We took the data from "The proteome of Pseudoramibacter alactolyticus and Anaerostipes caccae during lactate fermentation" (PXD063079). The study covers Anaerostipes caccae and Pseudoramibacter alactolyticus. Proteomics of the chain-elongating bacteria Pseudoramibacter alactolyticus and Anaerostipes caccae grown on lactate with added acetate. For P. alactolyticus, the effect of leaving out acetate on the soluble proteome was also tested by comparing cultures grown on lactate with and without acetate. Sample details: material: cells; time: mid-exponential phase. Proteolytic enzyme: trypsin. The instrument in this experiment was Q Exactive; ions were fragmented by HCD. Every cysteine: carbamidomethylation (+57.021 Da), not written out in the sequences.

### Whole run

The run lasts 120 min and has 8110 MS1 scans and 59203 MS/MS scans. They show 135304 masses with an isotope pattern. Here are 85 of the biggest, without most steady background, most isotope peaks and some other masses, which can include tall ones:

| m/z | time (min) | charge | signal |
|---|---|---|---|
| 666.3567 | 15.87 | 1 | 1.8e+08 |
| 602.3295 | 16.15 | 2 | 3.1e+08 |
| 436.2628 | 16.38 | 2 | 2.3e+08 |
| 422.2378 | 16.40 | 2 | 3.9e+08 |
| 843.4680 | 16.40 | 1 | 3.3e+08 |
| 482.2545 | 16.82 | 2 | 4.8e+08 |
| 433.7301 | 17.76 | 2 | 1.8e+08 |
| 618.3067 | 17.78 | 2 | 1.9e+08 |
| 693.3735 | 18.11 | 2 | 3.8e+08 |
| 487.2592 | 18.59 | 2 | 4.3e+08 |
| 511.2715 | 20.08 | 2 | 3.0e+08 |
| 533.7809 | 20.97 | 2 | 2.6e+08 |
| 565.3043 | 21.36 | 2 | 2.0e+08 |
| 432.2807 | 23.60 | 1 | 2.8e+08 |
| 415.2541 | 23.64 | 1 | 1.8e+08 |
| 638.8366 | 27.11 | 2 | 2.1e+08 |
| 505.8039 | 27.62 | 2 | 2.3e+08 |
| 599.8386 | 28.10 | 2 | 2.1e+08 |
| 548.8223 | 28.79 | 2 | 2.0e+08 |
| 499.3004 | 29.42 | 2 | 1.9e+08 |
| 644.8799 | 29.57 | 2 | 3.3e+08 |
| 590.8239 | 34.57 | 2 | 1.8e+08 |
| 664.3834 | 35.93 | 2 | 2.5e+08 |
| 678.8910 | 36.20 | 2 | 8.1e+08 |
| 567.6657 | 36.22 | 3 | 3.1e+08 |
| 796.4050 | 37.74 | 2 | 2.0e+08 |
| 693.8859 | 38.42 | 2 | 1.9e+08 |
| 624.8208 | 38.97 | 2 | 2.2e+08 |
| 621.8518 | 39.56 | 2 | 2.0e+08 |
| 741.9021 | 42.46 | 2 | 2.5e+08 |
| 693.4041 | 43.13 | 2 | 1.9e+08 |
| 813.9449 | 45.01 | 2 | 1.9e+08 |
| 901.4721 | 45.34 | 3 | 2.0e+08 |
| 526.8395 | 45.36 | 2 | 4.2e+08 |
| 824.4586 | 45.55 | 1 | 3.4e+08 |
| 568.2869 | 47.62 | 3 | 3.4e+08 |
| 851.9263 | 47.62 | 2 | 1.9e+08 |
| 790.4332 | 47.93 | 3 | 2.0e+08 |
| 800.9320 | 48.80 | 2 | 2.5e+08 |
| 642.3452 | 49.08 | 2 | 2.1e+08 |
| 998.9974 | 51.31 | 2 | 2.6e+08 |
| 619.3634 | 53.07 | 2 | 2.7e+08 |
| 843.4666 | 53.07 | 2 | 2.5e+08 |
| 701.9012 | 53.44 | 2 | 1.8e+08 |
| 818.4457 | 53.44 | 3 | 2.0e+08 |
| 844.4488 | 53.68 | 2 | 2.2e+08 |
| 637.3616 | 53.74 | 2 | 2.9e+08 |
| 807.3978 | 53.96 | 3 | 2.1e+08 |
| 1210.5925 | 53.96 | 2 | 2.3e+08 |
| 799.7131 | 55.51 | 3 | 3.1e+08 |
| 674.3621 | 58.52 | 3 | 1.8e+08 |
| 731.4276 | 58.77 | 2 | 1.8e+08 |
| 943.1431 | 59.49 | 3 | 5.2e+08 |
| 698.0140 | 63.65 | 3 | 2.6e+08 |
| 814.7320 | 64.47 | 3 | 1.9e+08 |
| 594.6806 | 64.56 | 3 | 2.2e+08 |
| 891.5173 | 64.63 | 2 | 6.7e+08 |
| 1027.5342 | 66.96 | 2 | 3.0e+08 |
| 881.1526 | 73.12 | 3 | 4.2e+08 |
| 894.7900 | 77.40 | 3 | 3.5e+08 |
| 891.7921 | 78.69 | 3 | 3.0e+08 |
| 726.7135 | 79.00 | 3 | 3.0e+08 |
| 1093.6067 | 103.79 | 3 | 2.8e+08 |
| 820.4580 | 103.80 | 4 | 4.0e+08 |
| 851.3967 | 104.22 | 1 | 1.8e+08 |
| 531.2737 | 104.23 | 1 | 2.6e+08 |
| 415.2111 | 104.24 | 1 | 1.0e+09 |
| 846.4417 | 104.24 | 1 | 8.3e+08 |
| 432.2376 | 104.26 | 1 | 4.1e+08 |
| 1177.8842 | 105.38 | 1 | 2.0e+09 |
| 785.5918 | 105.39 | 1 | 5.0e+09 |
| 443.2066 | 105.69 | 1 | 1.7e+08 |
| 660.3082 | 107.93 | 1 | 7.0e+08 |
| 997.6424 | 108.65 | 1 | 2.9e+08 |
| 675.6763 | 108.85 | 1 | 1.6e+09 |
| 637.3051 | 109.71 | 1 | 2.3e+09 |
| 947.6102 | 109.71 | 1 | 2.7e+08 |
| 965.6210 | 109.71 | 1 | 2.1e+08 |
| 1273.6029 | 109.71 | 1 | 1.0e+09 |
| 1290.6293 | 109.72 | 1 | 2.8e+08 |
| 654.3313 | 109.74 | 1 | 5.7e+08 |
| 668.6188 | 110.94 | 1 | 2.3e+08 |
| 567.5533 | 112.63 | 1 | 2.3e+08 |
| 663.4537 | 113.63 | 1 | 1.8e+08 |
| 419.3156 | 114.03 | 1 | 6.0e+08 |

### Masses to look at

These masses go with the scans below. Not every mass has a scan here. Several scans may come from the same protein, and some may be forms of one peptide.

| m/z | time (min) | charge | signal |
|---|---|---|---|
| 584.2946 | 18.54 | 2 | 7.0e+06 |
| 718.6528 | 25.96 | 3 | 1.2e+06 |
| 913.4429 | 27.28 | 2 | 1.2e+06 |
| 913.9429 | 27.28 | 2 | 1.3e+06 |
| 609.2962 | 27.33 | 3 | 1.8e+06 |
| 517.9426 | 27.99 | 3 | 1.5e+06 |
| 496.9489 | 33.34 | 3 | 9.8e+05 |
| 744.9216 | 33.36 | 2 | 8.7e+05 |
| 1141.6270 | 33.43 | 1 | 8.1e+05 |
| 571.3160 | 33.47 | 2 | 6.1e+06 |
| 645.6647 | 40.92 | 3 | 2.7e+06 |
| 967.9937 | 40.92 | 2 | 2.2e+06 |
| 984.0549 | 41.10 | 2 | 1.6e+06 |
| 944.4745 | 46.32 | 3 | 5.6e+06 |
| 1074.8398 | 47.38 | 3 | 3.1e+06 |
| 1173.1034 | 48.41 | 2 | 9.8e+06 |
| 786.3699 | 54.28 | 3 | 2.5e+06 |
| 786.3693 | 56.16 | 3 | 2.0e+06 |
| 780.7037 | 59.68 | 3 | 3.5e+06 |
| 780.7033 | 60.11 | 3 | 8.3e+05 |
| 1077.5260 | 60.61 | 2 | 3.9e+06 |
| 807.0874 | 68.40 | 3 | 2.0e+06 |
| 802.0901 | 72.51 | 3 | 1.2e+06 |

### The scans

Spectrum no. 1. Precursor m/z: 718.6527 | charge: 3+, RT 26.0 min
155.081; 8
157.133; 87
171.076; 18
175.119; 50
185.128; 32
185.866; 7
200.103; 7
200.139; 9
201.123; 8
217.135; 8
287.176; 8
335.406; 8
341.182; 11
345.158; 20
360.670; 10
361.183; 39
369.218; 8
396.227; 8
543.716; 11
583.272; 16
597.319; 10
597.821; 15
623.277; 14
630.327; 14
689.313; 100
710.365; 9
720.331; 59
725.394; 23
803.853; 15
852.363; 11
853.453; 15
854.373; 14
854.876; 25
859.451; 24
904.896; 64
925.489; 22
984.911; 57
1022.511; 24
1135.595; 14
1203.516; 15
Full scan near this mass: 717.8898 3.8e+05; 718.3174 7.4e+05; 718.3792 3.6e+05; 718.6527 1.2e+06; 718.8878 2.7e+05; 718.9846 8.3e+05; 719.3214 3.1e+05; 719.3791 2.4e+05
Peak identities: {"175.119": "y1 +R", "361.183": "y3 +AD", "623.277": "y5 +FD", "720.331": "y6 +P", "360.670": "y6²⁺", "583.272": "y10²⁺", "689.313": "y12²⁺ +PD", "803.853": "y14²⁺ +ND", "854.373": "y15²⁺ +T", "904.896": "y16²⁺ +T", "984.911": "y17²⁺ +C", "185.128": "b2 +AL", "345.158": "b3 +C", "157.133": "a2", "854.876": "y15²⁺ iso1"}
ID: ALCTTNDPDRASMPFDADR via the M+1 peak (0.99)
Source protein: 3-oxoacyl-[acyl-carrier-protein] synthase 2 (fabF, E6MHX3)

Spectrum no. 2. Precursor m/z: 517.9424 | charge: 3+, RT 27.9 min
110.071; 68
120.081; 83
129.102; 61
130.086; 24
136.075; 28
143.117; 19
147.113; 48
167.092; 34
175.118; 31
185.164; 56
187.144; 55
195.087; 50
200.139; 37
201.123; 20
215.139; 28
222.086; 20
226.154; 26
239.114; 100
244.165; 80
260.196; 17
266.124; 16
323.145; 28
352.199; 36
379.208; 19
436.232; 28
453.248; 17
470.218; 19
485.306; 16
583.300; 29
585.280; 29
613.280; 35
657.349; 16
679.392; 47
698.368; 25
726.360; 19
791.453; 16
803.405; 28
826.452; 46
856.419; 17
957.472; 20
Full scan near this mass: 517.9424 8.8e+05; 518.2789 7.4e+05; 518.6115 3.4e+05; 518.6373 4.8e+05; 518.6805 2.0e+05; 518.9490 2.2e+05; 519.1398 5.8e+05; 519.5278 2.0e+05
Peak identities: {"147.113": "y1 +K", "244.165": "y2 +P", "485.306": "y4 +QL", "679.392": "y6 +GH", "826.452": "y7 +F", "657.349": "y11²⁺", "239.114": "b2 +TH", "352.199": "b3 +L", "453.248": "b4 +T", "613.280": "b5 +C", "726.360": "b6 +L", "129.102": "y1-H2O", "130.086": "y1-NH3", "226.154": "y2-H2O", "585.280": "a5", "698.368": "a6", "167.092": "int. GH-CO", "187.144": "int. LT-CO", "195.087": "int. GH", "215.139": "int. LT", "266.124": "int. HQ", "323.145": "int. GHQ", "379.208": "int. HQL", "436.232": "int. GHQL", "470.218": "int. FGHQ", "110.071": "immonium H", "120.081": "immonium F"}
ID: THLTCLFGHQLPK (0.99)
Source protein: UDP-N-acetylmuramoylalanine--D-glutamate ligase (murD, E6MGC8)

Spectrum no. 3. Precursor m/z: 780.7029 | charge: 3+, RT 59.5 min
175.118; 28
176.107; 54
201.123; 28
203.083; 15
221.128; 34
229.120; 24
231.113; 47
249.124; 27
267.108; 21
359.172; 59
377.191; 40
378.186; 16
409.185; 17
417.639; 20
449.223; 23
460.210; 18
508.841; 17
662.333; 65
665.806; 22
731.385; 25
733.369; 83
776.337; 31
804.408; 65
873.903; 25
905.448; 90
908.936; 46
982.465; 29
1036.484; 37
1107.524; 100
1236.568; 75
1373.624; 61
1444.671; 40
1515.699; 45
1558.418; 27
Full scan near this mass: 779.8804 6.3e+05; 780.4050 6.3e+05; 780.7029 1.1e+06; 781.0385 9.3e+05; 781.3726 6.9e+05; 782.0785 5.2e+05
Peak identities: {"175.118": "y1 +R", "377.191": "y3 +MA", "662.333": "y6 +GLD", "733.369": "y7 +A", "804.408": "y8 +A", "905.448": "y9 +T", "1036.484": "y10 +M", "1107.524": "y11 +A", "1236.568": "y12 +E", "1373.624": "y13 +H", "1444.671": "y14 +A", "1515.699": "y15 +A", "908.936": "y18²⁺ +AMV", "249.124": "b2 +FT", "982.465": "b19²⁺", "231.113": "b2-H2O", "359.172": "b3-H2O", "221.128": "a2", "201.123": "int. LD-CO", "203.083": "int. AM", "229.120": "int. LD", "267.108": "int. HE", "409.185": "int. AAHE", "449.223": "int. FAMV"}
ID: FTQFAMVAAHEAMTAAGLDMAR (0.99)
Source protein: 3-oxoacyl-[acyl-carrier-protein] synthase 2 (fabF, E6MHX3)

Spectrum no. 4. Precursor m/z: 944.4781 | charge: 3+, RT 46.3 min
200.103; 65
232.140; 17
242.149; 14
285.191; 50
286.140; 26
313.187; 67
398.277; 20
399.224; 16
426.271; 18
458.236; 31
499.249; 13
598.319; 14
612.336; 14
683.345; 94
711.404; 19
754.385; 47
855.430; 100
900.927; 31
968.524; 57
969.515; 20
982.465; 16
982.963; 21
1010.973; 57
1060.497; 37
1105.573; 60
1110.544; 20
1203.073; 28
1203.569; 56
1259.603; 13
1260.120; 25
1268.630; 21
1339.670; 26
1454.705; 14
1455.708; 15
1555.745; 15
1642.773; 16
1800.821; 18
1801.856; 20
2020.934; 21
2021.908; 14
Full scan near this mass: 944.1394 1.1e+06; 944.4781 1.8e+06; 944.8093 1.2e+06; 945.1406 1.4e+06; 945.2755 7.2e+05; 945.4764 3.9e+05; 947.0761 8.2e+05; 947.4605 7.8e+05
Peak identities: {"232.140": "y2 +GR", "458.236": "y4 +PE", "683.345": "y6 +PQ", "754.385": "y7 +A", "855.430": "y8 +T", "968.524": "y9 +I", "1105.573": "y10 +H", "1268.630": "y11 +Y", "1339.670": "y12 +A", "1454.705": "y13 +D", "1555.745": "y14 +T", "1642.773": "y15 +S", "900.927": "y17²⁺ +GT", "982.465": "y18²⁺ +Y", "2020.934": "y19 +G", "1010.973": "y19²⁺", "1060.497": "y20²⁺ +V", "1203.073": "y23²⁺ +GEV", "1259.603": "y24²⁺ +L", "200.103": "b3 +GAA", "313.187": "b4 +I", "426.271": "b5 +L", "612.336": "b7 +GE", "711.404": "b8 +V", "285.191": "a4", "398.277": "a5", "286.140": "int. GEV", "399.224": "int. LGEV", "982.963": "y18²⁺ iso1", "1203.569": "y23²⁺ iso1", "1455.708": "y13 iso1"}
ID: GAAILGEVVGYGTSTDAYHITAPQPEGR via the M+1 peak (0.99)
Source protein: 3-oxoacyl-[acyl-carrier-protein] synthase 2 (fabF, E6MHX3)

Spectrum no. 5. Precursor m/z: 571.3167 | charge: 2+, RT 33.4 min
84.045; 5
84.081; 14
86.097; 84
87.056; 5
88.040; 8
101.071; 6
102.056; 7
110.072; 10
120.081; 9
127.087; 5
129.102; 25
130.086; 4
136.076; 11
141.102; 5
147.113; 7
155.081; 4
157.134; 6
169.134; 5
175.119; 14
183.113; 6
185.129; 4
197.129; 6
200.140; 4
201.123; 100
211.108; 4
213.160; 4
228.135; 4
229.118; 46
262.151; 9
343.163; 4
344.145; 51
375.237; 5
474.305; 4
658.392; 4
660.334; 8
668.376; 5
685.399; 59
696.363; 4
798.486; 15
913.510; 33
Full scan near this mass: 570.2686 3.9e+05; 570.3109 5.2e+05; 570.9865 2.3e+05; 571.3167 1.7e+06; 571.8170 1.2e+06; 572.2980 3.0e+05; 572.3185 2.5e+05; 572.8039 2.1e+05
Peak identities: {"175.119": "y1 +R", "262.151": "y2 +S", "375.237": "y3 +I", "474.305": "y4 +V", "685.399": "y6 +NP", "798.486": "y7 +I", "913.510": "y8 +D", "229.118": "b2 +DL", "344.145": "b3 +D", "668.376": "y6-NH3", "211.108": "b2-H2O", "88.040": "a1", "201.123": "a2", "169.134": "int. PV-CO", "197.129": "int. PV", "200.140": "int. IN-CO", "213.160": "int. VI", "228.135": "int. IN", "343.163": "int. DIN", "86.097": "immonium L/I", "87.056": "immonium N"}
ID: DLDINPVISR (0.99)
Source protein: 3-oxoacyl-[acyl-carrier-protein] synthase 2 (fabF, E6MHX3)

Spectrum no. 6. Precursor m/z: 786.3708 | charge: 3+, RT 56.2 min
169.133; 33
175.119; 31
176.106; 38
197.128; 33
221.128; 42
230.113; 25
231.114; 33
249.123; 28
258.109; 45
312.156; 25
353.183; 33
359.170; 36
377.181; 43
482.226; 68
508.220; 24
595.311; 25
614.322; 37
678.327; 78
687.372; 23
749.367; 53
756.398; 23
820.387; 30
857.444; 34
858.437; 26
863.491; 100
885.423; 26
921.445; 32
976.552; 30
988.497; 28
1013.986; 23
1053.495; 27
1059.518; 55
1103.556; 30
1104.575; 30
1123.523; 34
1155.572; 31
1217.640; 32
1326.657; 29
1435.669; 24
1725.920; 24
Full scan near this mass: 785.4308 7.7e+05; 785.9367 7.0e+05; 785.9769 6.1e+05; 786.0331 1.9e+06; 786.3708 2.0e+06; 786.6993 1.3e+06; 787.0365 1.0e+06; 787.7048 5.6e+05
Peak identities: {"175.119": "y1 +R", "508.220": "y4 +DM[+15.9949]A", "678.327": "y6 +GL", "749.367": "y7 +A", "820.387": "y8 +A", "921.445": "y9 +T", "1123.523": "y11 +AM", "249.123": "b2 +FT", "377.181": "b3 +Q", "1435.669": "b13", "614.322": "y6-CH4SO", "756.398": "y8-CH4SO", "857.444": "y9-CH4SO", "231.114": "b2-H2O", "359.170": "b3-H2O", "221.128": "a2"}
ID: FTQFAMVAAHEAMTAAGLDM[+15.9949]AR via the M+1 peak (0.90)
Source protein: 3-oxoacyl-[acyl-carrier-protein] synthase 2 (fabF, E6MHX3)

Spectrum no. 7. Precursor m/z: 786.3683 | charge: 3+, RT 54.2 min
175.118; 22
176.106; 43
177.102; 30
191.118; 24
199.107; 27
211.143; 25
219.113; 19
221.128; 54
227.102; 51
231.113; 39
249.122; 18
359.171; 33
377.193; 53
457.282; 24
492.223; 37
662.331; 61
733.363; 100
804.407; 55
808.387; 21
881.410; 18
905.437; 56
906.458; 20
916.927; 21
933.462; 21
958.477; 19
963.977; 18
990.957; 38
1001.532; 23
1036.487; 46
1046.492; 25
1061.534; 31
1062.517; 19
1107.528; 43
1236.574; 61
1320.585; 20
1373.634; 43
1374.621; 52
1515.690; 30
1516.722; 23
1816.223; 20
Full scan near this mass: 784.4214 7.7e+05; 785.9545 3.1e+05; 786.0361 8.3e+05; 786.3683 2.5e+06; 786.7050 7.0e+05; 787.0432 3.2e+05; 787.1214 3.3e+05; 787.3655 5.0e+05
Peak identities: {"175.118": "y1 +R", "377.193": "y3 +MA", "492.223": "y4 +D", "662.331": "y6 +GL", "733.363": "y7 +A", "804.407": "y8 +A", "905.437": "y9 +T", "1036.487": "y10 +M", "1107.528": "y11 +A", "1236.574": "y12 +E", "1373.634": "y13 +H", "1515.690": "y15 +AA", "881.410": "y17²⁺ +M[+15.9949]V", "916.927": "y18²⁺ +A", "249.122": "b2 +FT", "1320.585": "b12", "231.113": "b2-H2O", "359.171": "b3-H2O", "221.128": "a2", "191.118": "int. FA-CO", "219.113": "int. FA"}
ID: FTQFAM[+15.9949]VAAHEAMTAAGLDMAR via the M+1 peak (0.98)
Source protein: 3-oxoacyl-[acyl-carrier-protein] synthase 2 (fabF, E6MHX3)

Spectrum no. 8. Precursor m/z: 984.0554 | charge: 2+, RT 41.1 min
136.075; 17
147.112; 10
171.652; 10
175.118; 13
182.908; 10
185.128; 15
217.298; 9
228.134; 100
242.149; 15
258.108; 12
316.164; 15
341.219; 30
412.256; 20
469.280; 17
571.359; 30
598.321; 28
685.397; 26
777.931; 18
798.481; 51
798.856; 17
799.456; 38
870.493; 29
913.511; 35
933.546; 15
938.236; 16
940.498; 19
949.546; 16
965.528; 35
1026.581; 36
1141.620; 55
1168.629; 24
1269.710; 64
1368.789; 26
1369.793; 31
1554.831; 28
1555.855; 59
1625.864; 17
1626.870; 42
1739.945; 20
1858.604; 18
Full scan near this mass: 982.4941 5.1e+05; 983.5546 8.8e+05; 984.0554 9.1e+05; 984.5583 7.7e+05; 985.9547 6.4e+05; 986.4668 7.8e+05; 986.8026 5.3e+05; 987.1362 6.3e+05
Peak identities: {"175.118": "y1 +R", "571.359": "y5", "685.397": "y6 +N", "798.481": "y7 +I", "913.511": "y8 +D", "1026.581": "y9 +L", "1141.620": "y10 +D", "1269.710": "y11 +K", "1368.789": "y12 +V", "1554.831": "y14 +GE", "777.931": "y14²⁺", "1625.864": "y15 +A", "228.134": "b2 +VQ", "341.219": "b3 +I", "412.256": "b4 +A", "469.280": "b5 +G", "598.321": "b6 +E", "940.498": "b9 +VKD", "1168.629": "b11 +LD", "185.128": "int. IA", "242.149": "int. QI", "258.108": "int. AGE", "1369.793": "y12 iso1", "1626.870": "y15 iso1"}
ID: VQIAGEVKDLDINPVISR via the M+1 peak (0.99)
Source protein: 3-oxoacyl-[acyl-carrier-protein] synthase 2 (fabF, E6MHX3)

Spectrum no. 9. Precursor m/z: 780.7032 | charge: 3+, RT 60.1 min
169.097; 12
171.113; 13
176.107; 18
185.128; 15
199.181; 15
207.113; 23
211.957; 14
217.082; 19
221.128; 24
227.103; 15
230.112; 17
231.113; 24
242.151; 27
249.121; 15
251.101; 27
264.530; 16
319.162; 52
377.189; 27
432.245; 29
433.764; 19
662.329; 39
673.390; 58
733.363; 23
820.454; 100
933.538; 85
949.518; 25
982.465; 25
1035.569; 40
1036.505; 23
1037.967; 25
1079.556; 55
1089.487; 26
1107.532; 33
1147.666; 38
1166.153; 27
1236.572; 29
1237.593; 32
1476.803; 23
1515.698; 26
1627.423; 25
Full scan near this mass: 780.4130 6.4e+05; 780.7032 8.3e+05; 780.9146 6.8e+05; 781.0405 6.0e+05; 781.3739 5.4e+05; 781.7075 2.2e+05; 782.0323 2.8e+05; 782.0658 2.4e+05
Same precursor as scan 3. The peaks in common include that scan's b2, b19²⁺, y6, y7, y10, y11, y12 and y15.
Peak identities: {"662.329": "y6", "733.363": "y7 +A", "1036.505": "y10 +MTA", "1107.532": "y11 +A", "1236.572": "y12 +E", "1515.698": "y15 +AAH", "249.121": "b2 +FT", "377.189": "b3 +Q", "982.465": "b19²⁺", "1037.967": "y20-NH3²⁺", "231.113": "b2-H2O", "221.128": "a2", "242.151": "int. VAA"}
ID: FTQFAMVAAHEAMTAAGLDMAR (0.90)
Source protein: 3-oxoacyl-[acyl-carrier-protein] synthase 2 (fabF, E6MHX3)

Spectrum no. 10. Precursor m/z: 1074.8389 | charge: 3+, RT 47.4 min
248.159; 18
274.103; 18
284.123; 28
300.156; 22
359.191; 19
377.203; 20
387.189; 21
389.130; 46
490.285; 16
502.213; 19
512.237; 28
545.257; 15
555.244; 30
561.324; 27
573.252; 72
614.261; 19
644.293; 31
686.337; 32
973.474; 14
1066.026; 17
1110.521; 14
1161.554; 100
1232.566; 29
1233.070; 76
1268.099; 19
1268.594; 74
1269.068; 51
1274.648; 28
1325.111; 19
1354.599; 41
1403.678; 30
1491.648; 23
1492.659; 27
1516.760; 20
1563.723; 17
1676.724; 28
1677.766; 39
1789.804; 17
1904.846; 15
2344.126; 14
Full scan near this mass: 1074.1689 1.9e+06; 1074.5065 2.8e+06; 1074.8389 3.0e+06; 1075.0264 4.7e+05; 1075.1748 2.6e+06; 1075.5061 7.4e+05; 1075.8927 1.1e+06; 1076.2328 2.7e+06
Peak identities: {"248.159": "y2 +TK", "377.203": "y3 +E", "490.285": "y4 +I", "561.324": "y5 +A", "1354.599": "y13", "1491.648": "y14 +H", "1676.724": "y16 +NA", "1789.804": "y17 +I", "1232.566": "y23²⁺", "1268.099": "y24²⁺ +A", "387.189": "b4", "573.252": "b6 +AD", "686.337": "b7 +I", "1268.594": "b13", "359.191": "y3-H2O", "555.244": "b6-H2O", "545.257": "a6", "274.103": "int. SDA", "284.123": "int. APD", "300.156": "int. ADI", "389.130": "int. SDAD", "512.237": "int. PDAID", "1233.070": "y23²⁺ iso1", "1492.659": "y14 iso1"}
ID: ALSDADIAPDAIDYINAHGTSTSMNDAIETK via the M+2 peak (0.85)
Source protein: 3-oxoacyl-[acyl-carrier-protein] synthase 2 (fabF, E6MHX3)

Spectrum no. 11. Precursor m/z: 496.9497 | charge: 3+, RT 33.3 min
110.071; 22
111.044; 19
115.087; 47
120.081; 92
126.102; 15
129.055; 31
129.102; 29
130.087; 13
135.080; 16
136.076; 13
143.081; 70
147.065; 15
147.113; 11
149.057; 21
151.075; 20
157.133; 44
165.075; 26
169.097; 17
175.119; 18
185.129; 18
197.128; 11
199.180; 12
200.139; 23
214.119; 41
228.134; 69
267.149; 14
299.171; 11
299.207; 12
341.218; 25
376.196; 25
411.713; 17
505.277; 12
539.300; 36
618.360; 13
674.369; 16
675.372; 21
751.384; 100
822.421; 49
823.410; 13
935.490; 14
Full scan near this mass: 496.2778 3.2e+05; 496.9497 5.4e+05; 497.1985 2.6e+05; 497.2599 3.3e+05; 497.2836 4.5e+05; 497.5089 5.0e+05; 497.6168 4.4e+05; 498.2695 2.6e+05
Peak identities: {"175.119": "y1 +R", "539.300": "y4 +HLN", "751.384": "y6 +PD", "376.196": "y6²⁺", "822.421": "y7 +A", "411.713": "y7²⁺", "143.081": "b2 +AA", "214.119": "b3 +A", "115.087": "a2", "157.133": "int. AI-CO", "169.097": "int. AP", "185.129": "int. AI", "200.139": "int. LN-CO", "228.134": "int. LN", "299.171": "int. NLA", "341.218": "int. ILN", "110.071": "immonium H"}
ID: AAAILNLAPDHLNR (0.99)
Source protein: UDP-N-acetylmuramoylalanine--D-glutamate ligase (murD, E6MGC8)

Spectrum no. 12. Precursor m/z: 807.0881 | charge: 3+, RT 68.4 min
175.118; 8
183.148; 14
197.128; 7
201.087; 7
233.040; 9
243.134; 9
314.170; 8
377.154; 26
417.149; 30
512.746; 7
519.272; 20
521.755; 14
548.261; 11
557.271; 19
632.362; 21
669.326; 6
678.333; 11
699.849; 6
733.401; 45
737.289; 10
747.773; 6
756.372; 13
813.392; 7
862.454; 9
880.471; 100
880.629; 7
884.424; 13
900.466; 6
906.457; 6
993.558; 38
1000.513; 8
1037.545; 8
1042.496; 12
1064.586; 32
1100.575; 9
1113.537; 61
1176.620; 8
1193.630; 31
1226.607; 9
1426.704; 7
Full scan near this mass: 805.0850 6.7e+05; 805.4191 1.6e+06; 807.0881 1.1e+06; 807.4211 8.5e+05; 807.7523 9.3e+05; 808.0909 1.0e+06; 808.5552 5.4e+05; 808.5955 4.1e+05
Peak identities: {"175.118": "y1 +R", "519.272": "y4 +CAL", "632.362": "y5 +L", "733.401": "y6 +T", "880.471": "y7 +F", "993.558": "y8 +I", "1064.586": "y9 +A", "1193.630": "y10 +E", "756.372": "b7", "813.392": "b8 +G", "884.424": "b9 +A", "1042.496": "b11 +TG", "521.755": "b11²⁺", "1113.537": "b12 +A", "557.271": "b12²⁺", "1226.607": "b13 +I", "678.333": "b14²⁺ +E", "1426.704": "b15 +A", "862.454": "y7-H2O", "1176.620": "y10-NH3", "512.746": "b11-H2O²⁺", "548.261": "b12-H2O²⁺", "669.326": "b14-H2O²⁺", "201.087": "int. EA", "243.134": "int. IE", "314.170": "int. AIE"}
ID: SM[+15.9949]TGHLLGATGAIEAIFTLCALR (0.99)
Source protein: 3-oxoacyl-[acyl-carrier-protein] synthase 2 (fabF, E6MHX3)

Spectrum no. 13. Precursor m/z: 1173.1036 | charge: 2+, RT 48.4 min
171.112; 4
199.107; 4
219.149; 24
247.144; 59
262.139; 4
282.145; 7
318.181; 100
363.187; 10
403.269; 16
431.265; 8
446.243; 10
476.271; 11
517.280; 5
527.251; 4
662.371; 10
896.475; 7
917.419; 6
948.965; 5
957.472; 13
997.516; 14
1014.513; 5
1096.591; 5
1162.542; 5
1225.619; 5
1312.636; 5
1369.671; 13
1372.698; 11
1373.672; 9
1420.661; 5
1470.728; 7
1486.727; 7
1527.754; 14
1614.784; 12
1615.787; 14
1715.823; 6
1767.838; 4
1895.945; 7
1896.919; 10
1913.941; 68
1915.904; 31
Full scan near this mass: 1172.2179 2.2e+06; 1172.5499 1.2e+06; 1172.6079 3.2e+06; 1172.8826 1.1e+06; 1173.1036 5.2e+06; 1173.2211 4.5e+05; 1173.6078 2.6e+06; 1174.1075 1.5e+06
Peak identities: {"1162.542": "y12", "1372.698": "y14 +PL", "1486.727": "y15 +N", "1913.941": "y20-H2O", "957.472": "y20-H2O²⁺"}
ID: VVITGMGTVNPLGNDTAASWAAAK via the M+1 peak (0.60)
Source protein: 3-oxoacyl-[acyl-carrier-protein] synthase 2 (fabF, E6MHX3), if the peptide is right

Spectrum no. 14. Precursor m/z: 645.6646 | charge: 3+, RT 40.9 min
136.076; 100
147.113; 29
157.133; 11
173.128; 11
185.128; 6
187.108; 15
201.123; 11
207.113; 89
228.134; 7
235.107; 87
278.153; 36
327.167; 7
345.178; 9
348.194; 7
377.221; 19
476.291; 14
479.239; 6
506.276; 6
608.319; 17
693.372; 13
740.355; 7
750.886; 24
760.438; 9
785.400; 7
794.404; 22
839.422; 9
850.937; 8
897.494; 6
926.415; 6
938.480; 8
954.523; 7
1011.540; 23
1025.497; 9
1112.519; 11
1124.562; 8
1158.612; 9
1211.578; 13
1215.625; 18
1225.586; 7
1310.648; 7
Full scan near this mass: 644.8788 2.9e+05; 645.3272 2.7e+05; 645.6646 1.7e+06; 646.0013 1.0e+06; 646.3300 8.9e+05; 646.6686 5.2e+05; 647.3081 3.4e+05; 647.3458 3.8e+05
Peak identities: {"147.113": "y1 +K", "278.153": "y2 +M", "377.221": "y3 +V", "476.291": "y4 +V", "760.438": "y7 +NAV", "897.494": "y8 +H", "954.523": "y9 +G", "1011.540": "y10 +G", "506.276": "y10²⁺", "1158.612": "y11 +F", "1215.625": "y12 +G", "608.319": "y12²⁺", "693.372": "y14²⁺ +GL", "750.886": "y15²⁺ +N[+0.9840]", "794.404": "y16²⁺ +S", "850.937": "y17²⁺ +L", "235.107": "b2 +YA", "348.194": "b3 +L", "785.400": "y16-H2O²⁺", "207.113": "a2", "157.133": "int. AL-CO", "173.128": "int. LS-CO", "185.128": "int. AL", "201.123": "int. LS", "228.134": "int. GLG", "136.076": "immonium Y"}
ID: YALSN[+0.9840]GLGFGGHNAVVVMK (0.99)
Source protein: 3-oxoacyl-[acyl-carrier-protein] synthase 2 (fabF, E6MHX3)

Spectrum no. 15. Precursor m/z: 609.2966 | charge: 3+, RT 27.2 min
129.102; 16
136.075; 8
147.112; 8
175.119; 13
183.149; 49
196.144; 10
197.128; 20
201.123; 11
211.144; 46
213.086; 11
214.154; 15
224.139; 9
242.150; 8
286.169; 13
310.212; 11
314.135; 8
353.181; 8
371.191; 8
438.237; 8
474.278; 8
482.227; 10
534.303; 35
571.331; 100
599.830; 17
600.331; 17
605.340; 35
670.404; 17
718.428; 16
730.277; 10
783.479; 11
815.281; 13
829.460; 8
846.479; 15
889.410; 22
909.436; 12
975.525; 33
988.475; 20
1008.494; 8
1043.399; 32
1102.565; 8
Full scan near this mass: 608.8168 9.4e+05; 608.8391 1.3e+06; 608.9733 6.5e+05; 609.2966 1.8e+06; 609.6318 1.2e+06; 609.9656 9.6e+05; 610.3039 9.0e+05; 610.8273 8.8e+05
Peak identities: {"175.119": "y1 +R", "474.278": "y4 +NKG", "571.331": "y5 +P", "286.169": "y5²⁺", "670.404": "y6 +V", "783.479": "y7 +I", "314.135": "b3 +TPD", "815.281": "b7", "1043.399": "b9 +LD", "310.212": "int. IVP"}
ID: TPDPECDLDIVPNKGR (0.90)
Source protein: 3-oxoacyl-[acyl-carrier-protein] synthase 2 (fabF, E6MHX3)

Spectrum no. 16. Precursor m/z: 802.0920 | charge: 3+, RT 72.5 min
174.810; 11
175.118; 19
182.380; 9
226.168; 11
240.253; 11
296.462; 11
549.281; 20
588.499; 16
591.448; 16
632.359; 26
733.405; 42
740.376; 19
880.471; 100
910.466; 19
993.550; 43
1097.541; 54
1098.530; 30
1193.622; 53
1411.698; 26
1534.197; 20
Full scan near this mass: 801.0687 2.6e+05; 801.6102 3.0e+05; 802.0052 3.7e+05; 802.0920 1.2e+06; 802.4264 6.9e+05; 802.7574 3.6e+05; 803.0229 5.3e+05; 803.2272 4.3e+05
Peak identities: {"175.118": "y1 +R", "632.359": "y5", "733.405": "y6 +T", "880.471": "y7 +F", "993.550": "y8 +I", "1193.622": "y10 +EA", "740.376": "b7", "1097.541": "b12", "549.281": "b12²⁺"}
ID: SMTGHLLGATGAIEAIFTLCALR via the M+1 peak (0.90)
Source protein: 3-oxoacyl-[acyl-carrier-protein] synthase 2 (fabF, E6MHX3)

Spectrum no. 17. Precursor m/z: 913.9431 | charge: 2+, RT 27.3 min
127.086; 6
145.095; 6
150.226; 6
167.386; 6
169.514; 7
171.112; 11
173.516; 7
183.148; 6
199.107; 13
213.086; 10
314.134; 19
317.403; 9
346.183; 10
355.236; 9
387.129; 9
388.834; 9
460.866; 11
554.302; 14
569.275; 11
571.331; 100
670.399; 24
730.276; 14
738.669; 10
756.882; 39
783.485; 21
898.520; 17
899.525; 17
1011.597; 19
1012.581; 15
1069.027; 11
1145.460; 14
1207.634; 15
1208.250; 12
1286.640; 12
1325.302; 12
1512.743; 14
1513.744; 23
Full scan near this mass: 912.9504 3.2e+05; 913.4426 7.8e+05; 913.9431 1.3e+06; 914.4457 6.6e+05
Peak identities: {"571.331": "y5", "670.399": "y6 +V", "783.485": "y7 +I", "898.520": "y8 +D", "1011.597": "y9 +L", "1286.640": "y11 +CD", "1512.743": "y13 +PE", "756.882": "y13²⁺", "199.107": "b2 +TP", "314.134": "b3 +D", "554.302": "y5-NH3", "171.112": "a2", "213.086": "int. PD", "730.276": "int. PECDLD", "899.525": "y8 iso1", "1513.744": "y13 iso1"}
ID: TPDPECDLDIVPNKGR via the M+1 peak (0.99)
Source protein: 3-oxoacyl-[acyl-carrier-protein] synthase 2 (fabF, E6MHX3)

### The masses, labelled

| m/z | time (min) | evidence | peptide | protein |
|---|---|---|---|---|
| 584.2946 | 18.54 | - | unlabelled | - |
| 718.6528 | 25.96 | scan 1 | ALCTTNDPDRASMPFDADR via the M+1 peak | fabF |
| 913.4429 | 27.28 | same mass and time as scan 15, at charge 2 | TPDPECDLDIVPNKGR | fabF |
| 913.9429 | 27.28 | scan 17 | TPDPECDLDIVPNKGR via the M+1 peak | fabF |
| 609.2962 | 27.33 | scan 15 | TPDPECDLDIVPNKGR | fabF |
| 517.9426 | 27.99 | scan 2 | THLTCLFGHQLPK | murD |
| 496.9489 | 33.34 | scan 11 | AAAILNLAPDHLNR | murD |
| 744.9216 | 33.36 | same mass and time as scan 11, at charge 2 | AAAILNLAPDHLNR | murD |
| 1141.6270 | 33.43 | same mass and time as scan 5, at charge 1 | DLDINPVISR | fabF |
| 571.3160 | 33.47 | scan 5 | DLDINPVISR | fabF |
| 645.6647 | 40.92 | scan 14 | YALSN[+0.9840]GLGFGGHNAVVVMK | fabF |
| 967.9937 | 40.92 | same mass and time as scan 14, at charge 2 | YALSN[+0.9840]GLGFGGHNAVVVMK | fabF |
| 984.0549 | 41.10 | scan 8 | VQIAGEVKDLDINPVISR via the M+1 peak | fabF |
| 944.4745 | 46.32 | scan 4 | GAAILGEVVGYGTSTDAYHITAPQPEGR via the M+1 peak | fabF |
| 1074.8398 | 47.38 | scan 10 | ALSDADIAPDAIDYINAHGTSTSMNDAIETK via the M+2 peak | fabF |
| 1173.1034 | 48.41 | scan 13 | VVITGMGTVNPLGNDTAASWAAAK via the M+1 peak (uncertain) | fabF, if the peptide is right |
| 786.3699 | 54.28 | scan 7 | FTQFAM[+15.9949]VAAHEAMTAAGLDMAR via the M+1 peak | fabF |
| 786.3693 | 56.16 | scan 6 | FTQFAMVAAHEAMTAAGLDM[+15.9949]AR via the M+1 peak | fabF |
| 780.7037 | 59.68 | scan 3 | FTQFAMVAAHEAMTAAGLDMAR | fabF |
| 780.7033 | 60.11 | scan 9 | FTQFAMVAAHEAMTAAGLDMAR | fabF |
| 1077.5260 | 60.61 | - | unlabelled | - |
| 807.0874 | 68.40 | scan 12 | SM[+15.9949]TGHLLGATGAIEAIFTLCALR | fabF |
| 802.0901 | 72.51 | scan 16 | SMTGHLLGATGAIEAIFTLCALR via the M+1 peak | fabF |

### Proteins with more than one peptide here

- Scans 1, 3, 4, 5, 6, 7, 8, 9, 10, 12, 14, 15, 16 and 17: 9 peptides of 3-oxoacyl-[acyl-carrier-protein] synthase 2 (fabF, E6MHX3). These scans cover residues 48-65, 74-95, 209-227, 251-278, 287-317, 337-359, 371-386 and 392-410 of its 414 residues. Scan 13 may belong here too.
- Scans 2 and 11: 2 peptides of UDP-N-acetylmuramoylalanine--D-glutamate ligase (murD, E6MGC8). These scans cover residues 54-66 and 184-197 of its 457 residues.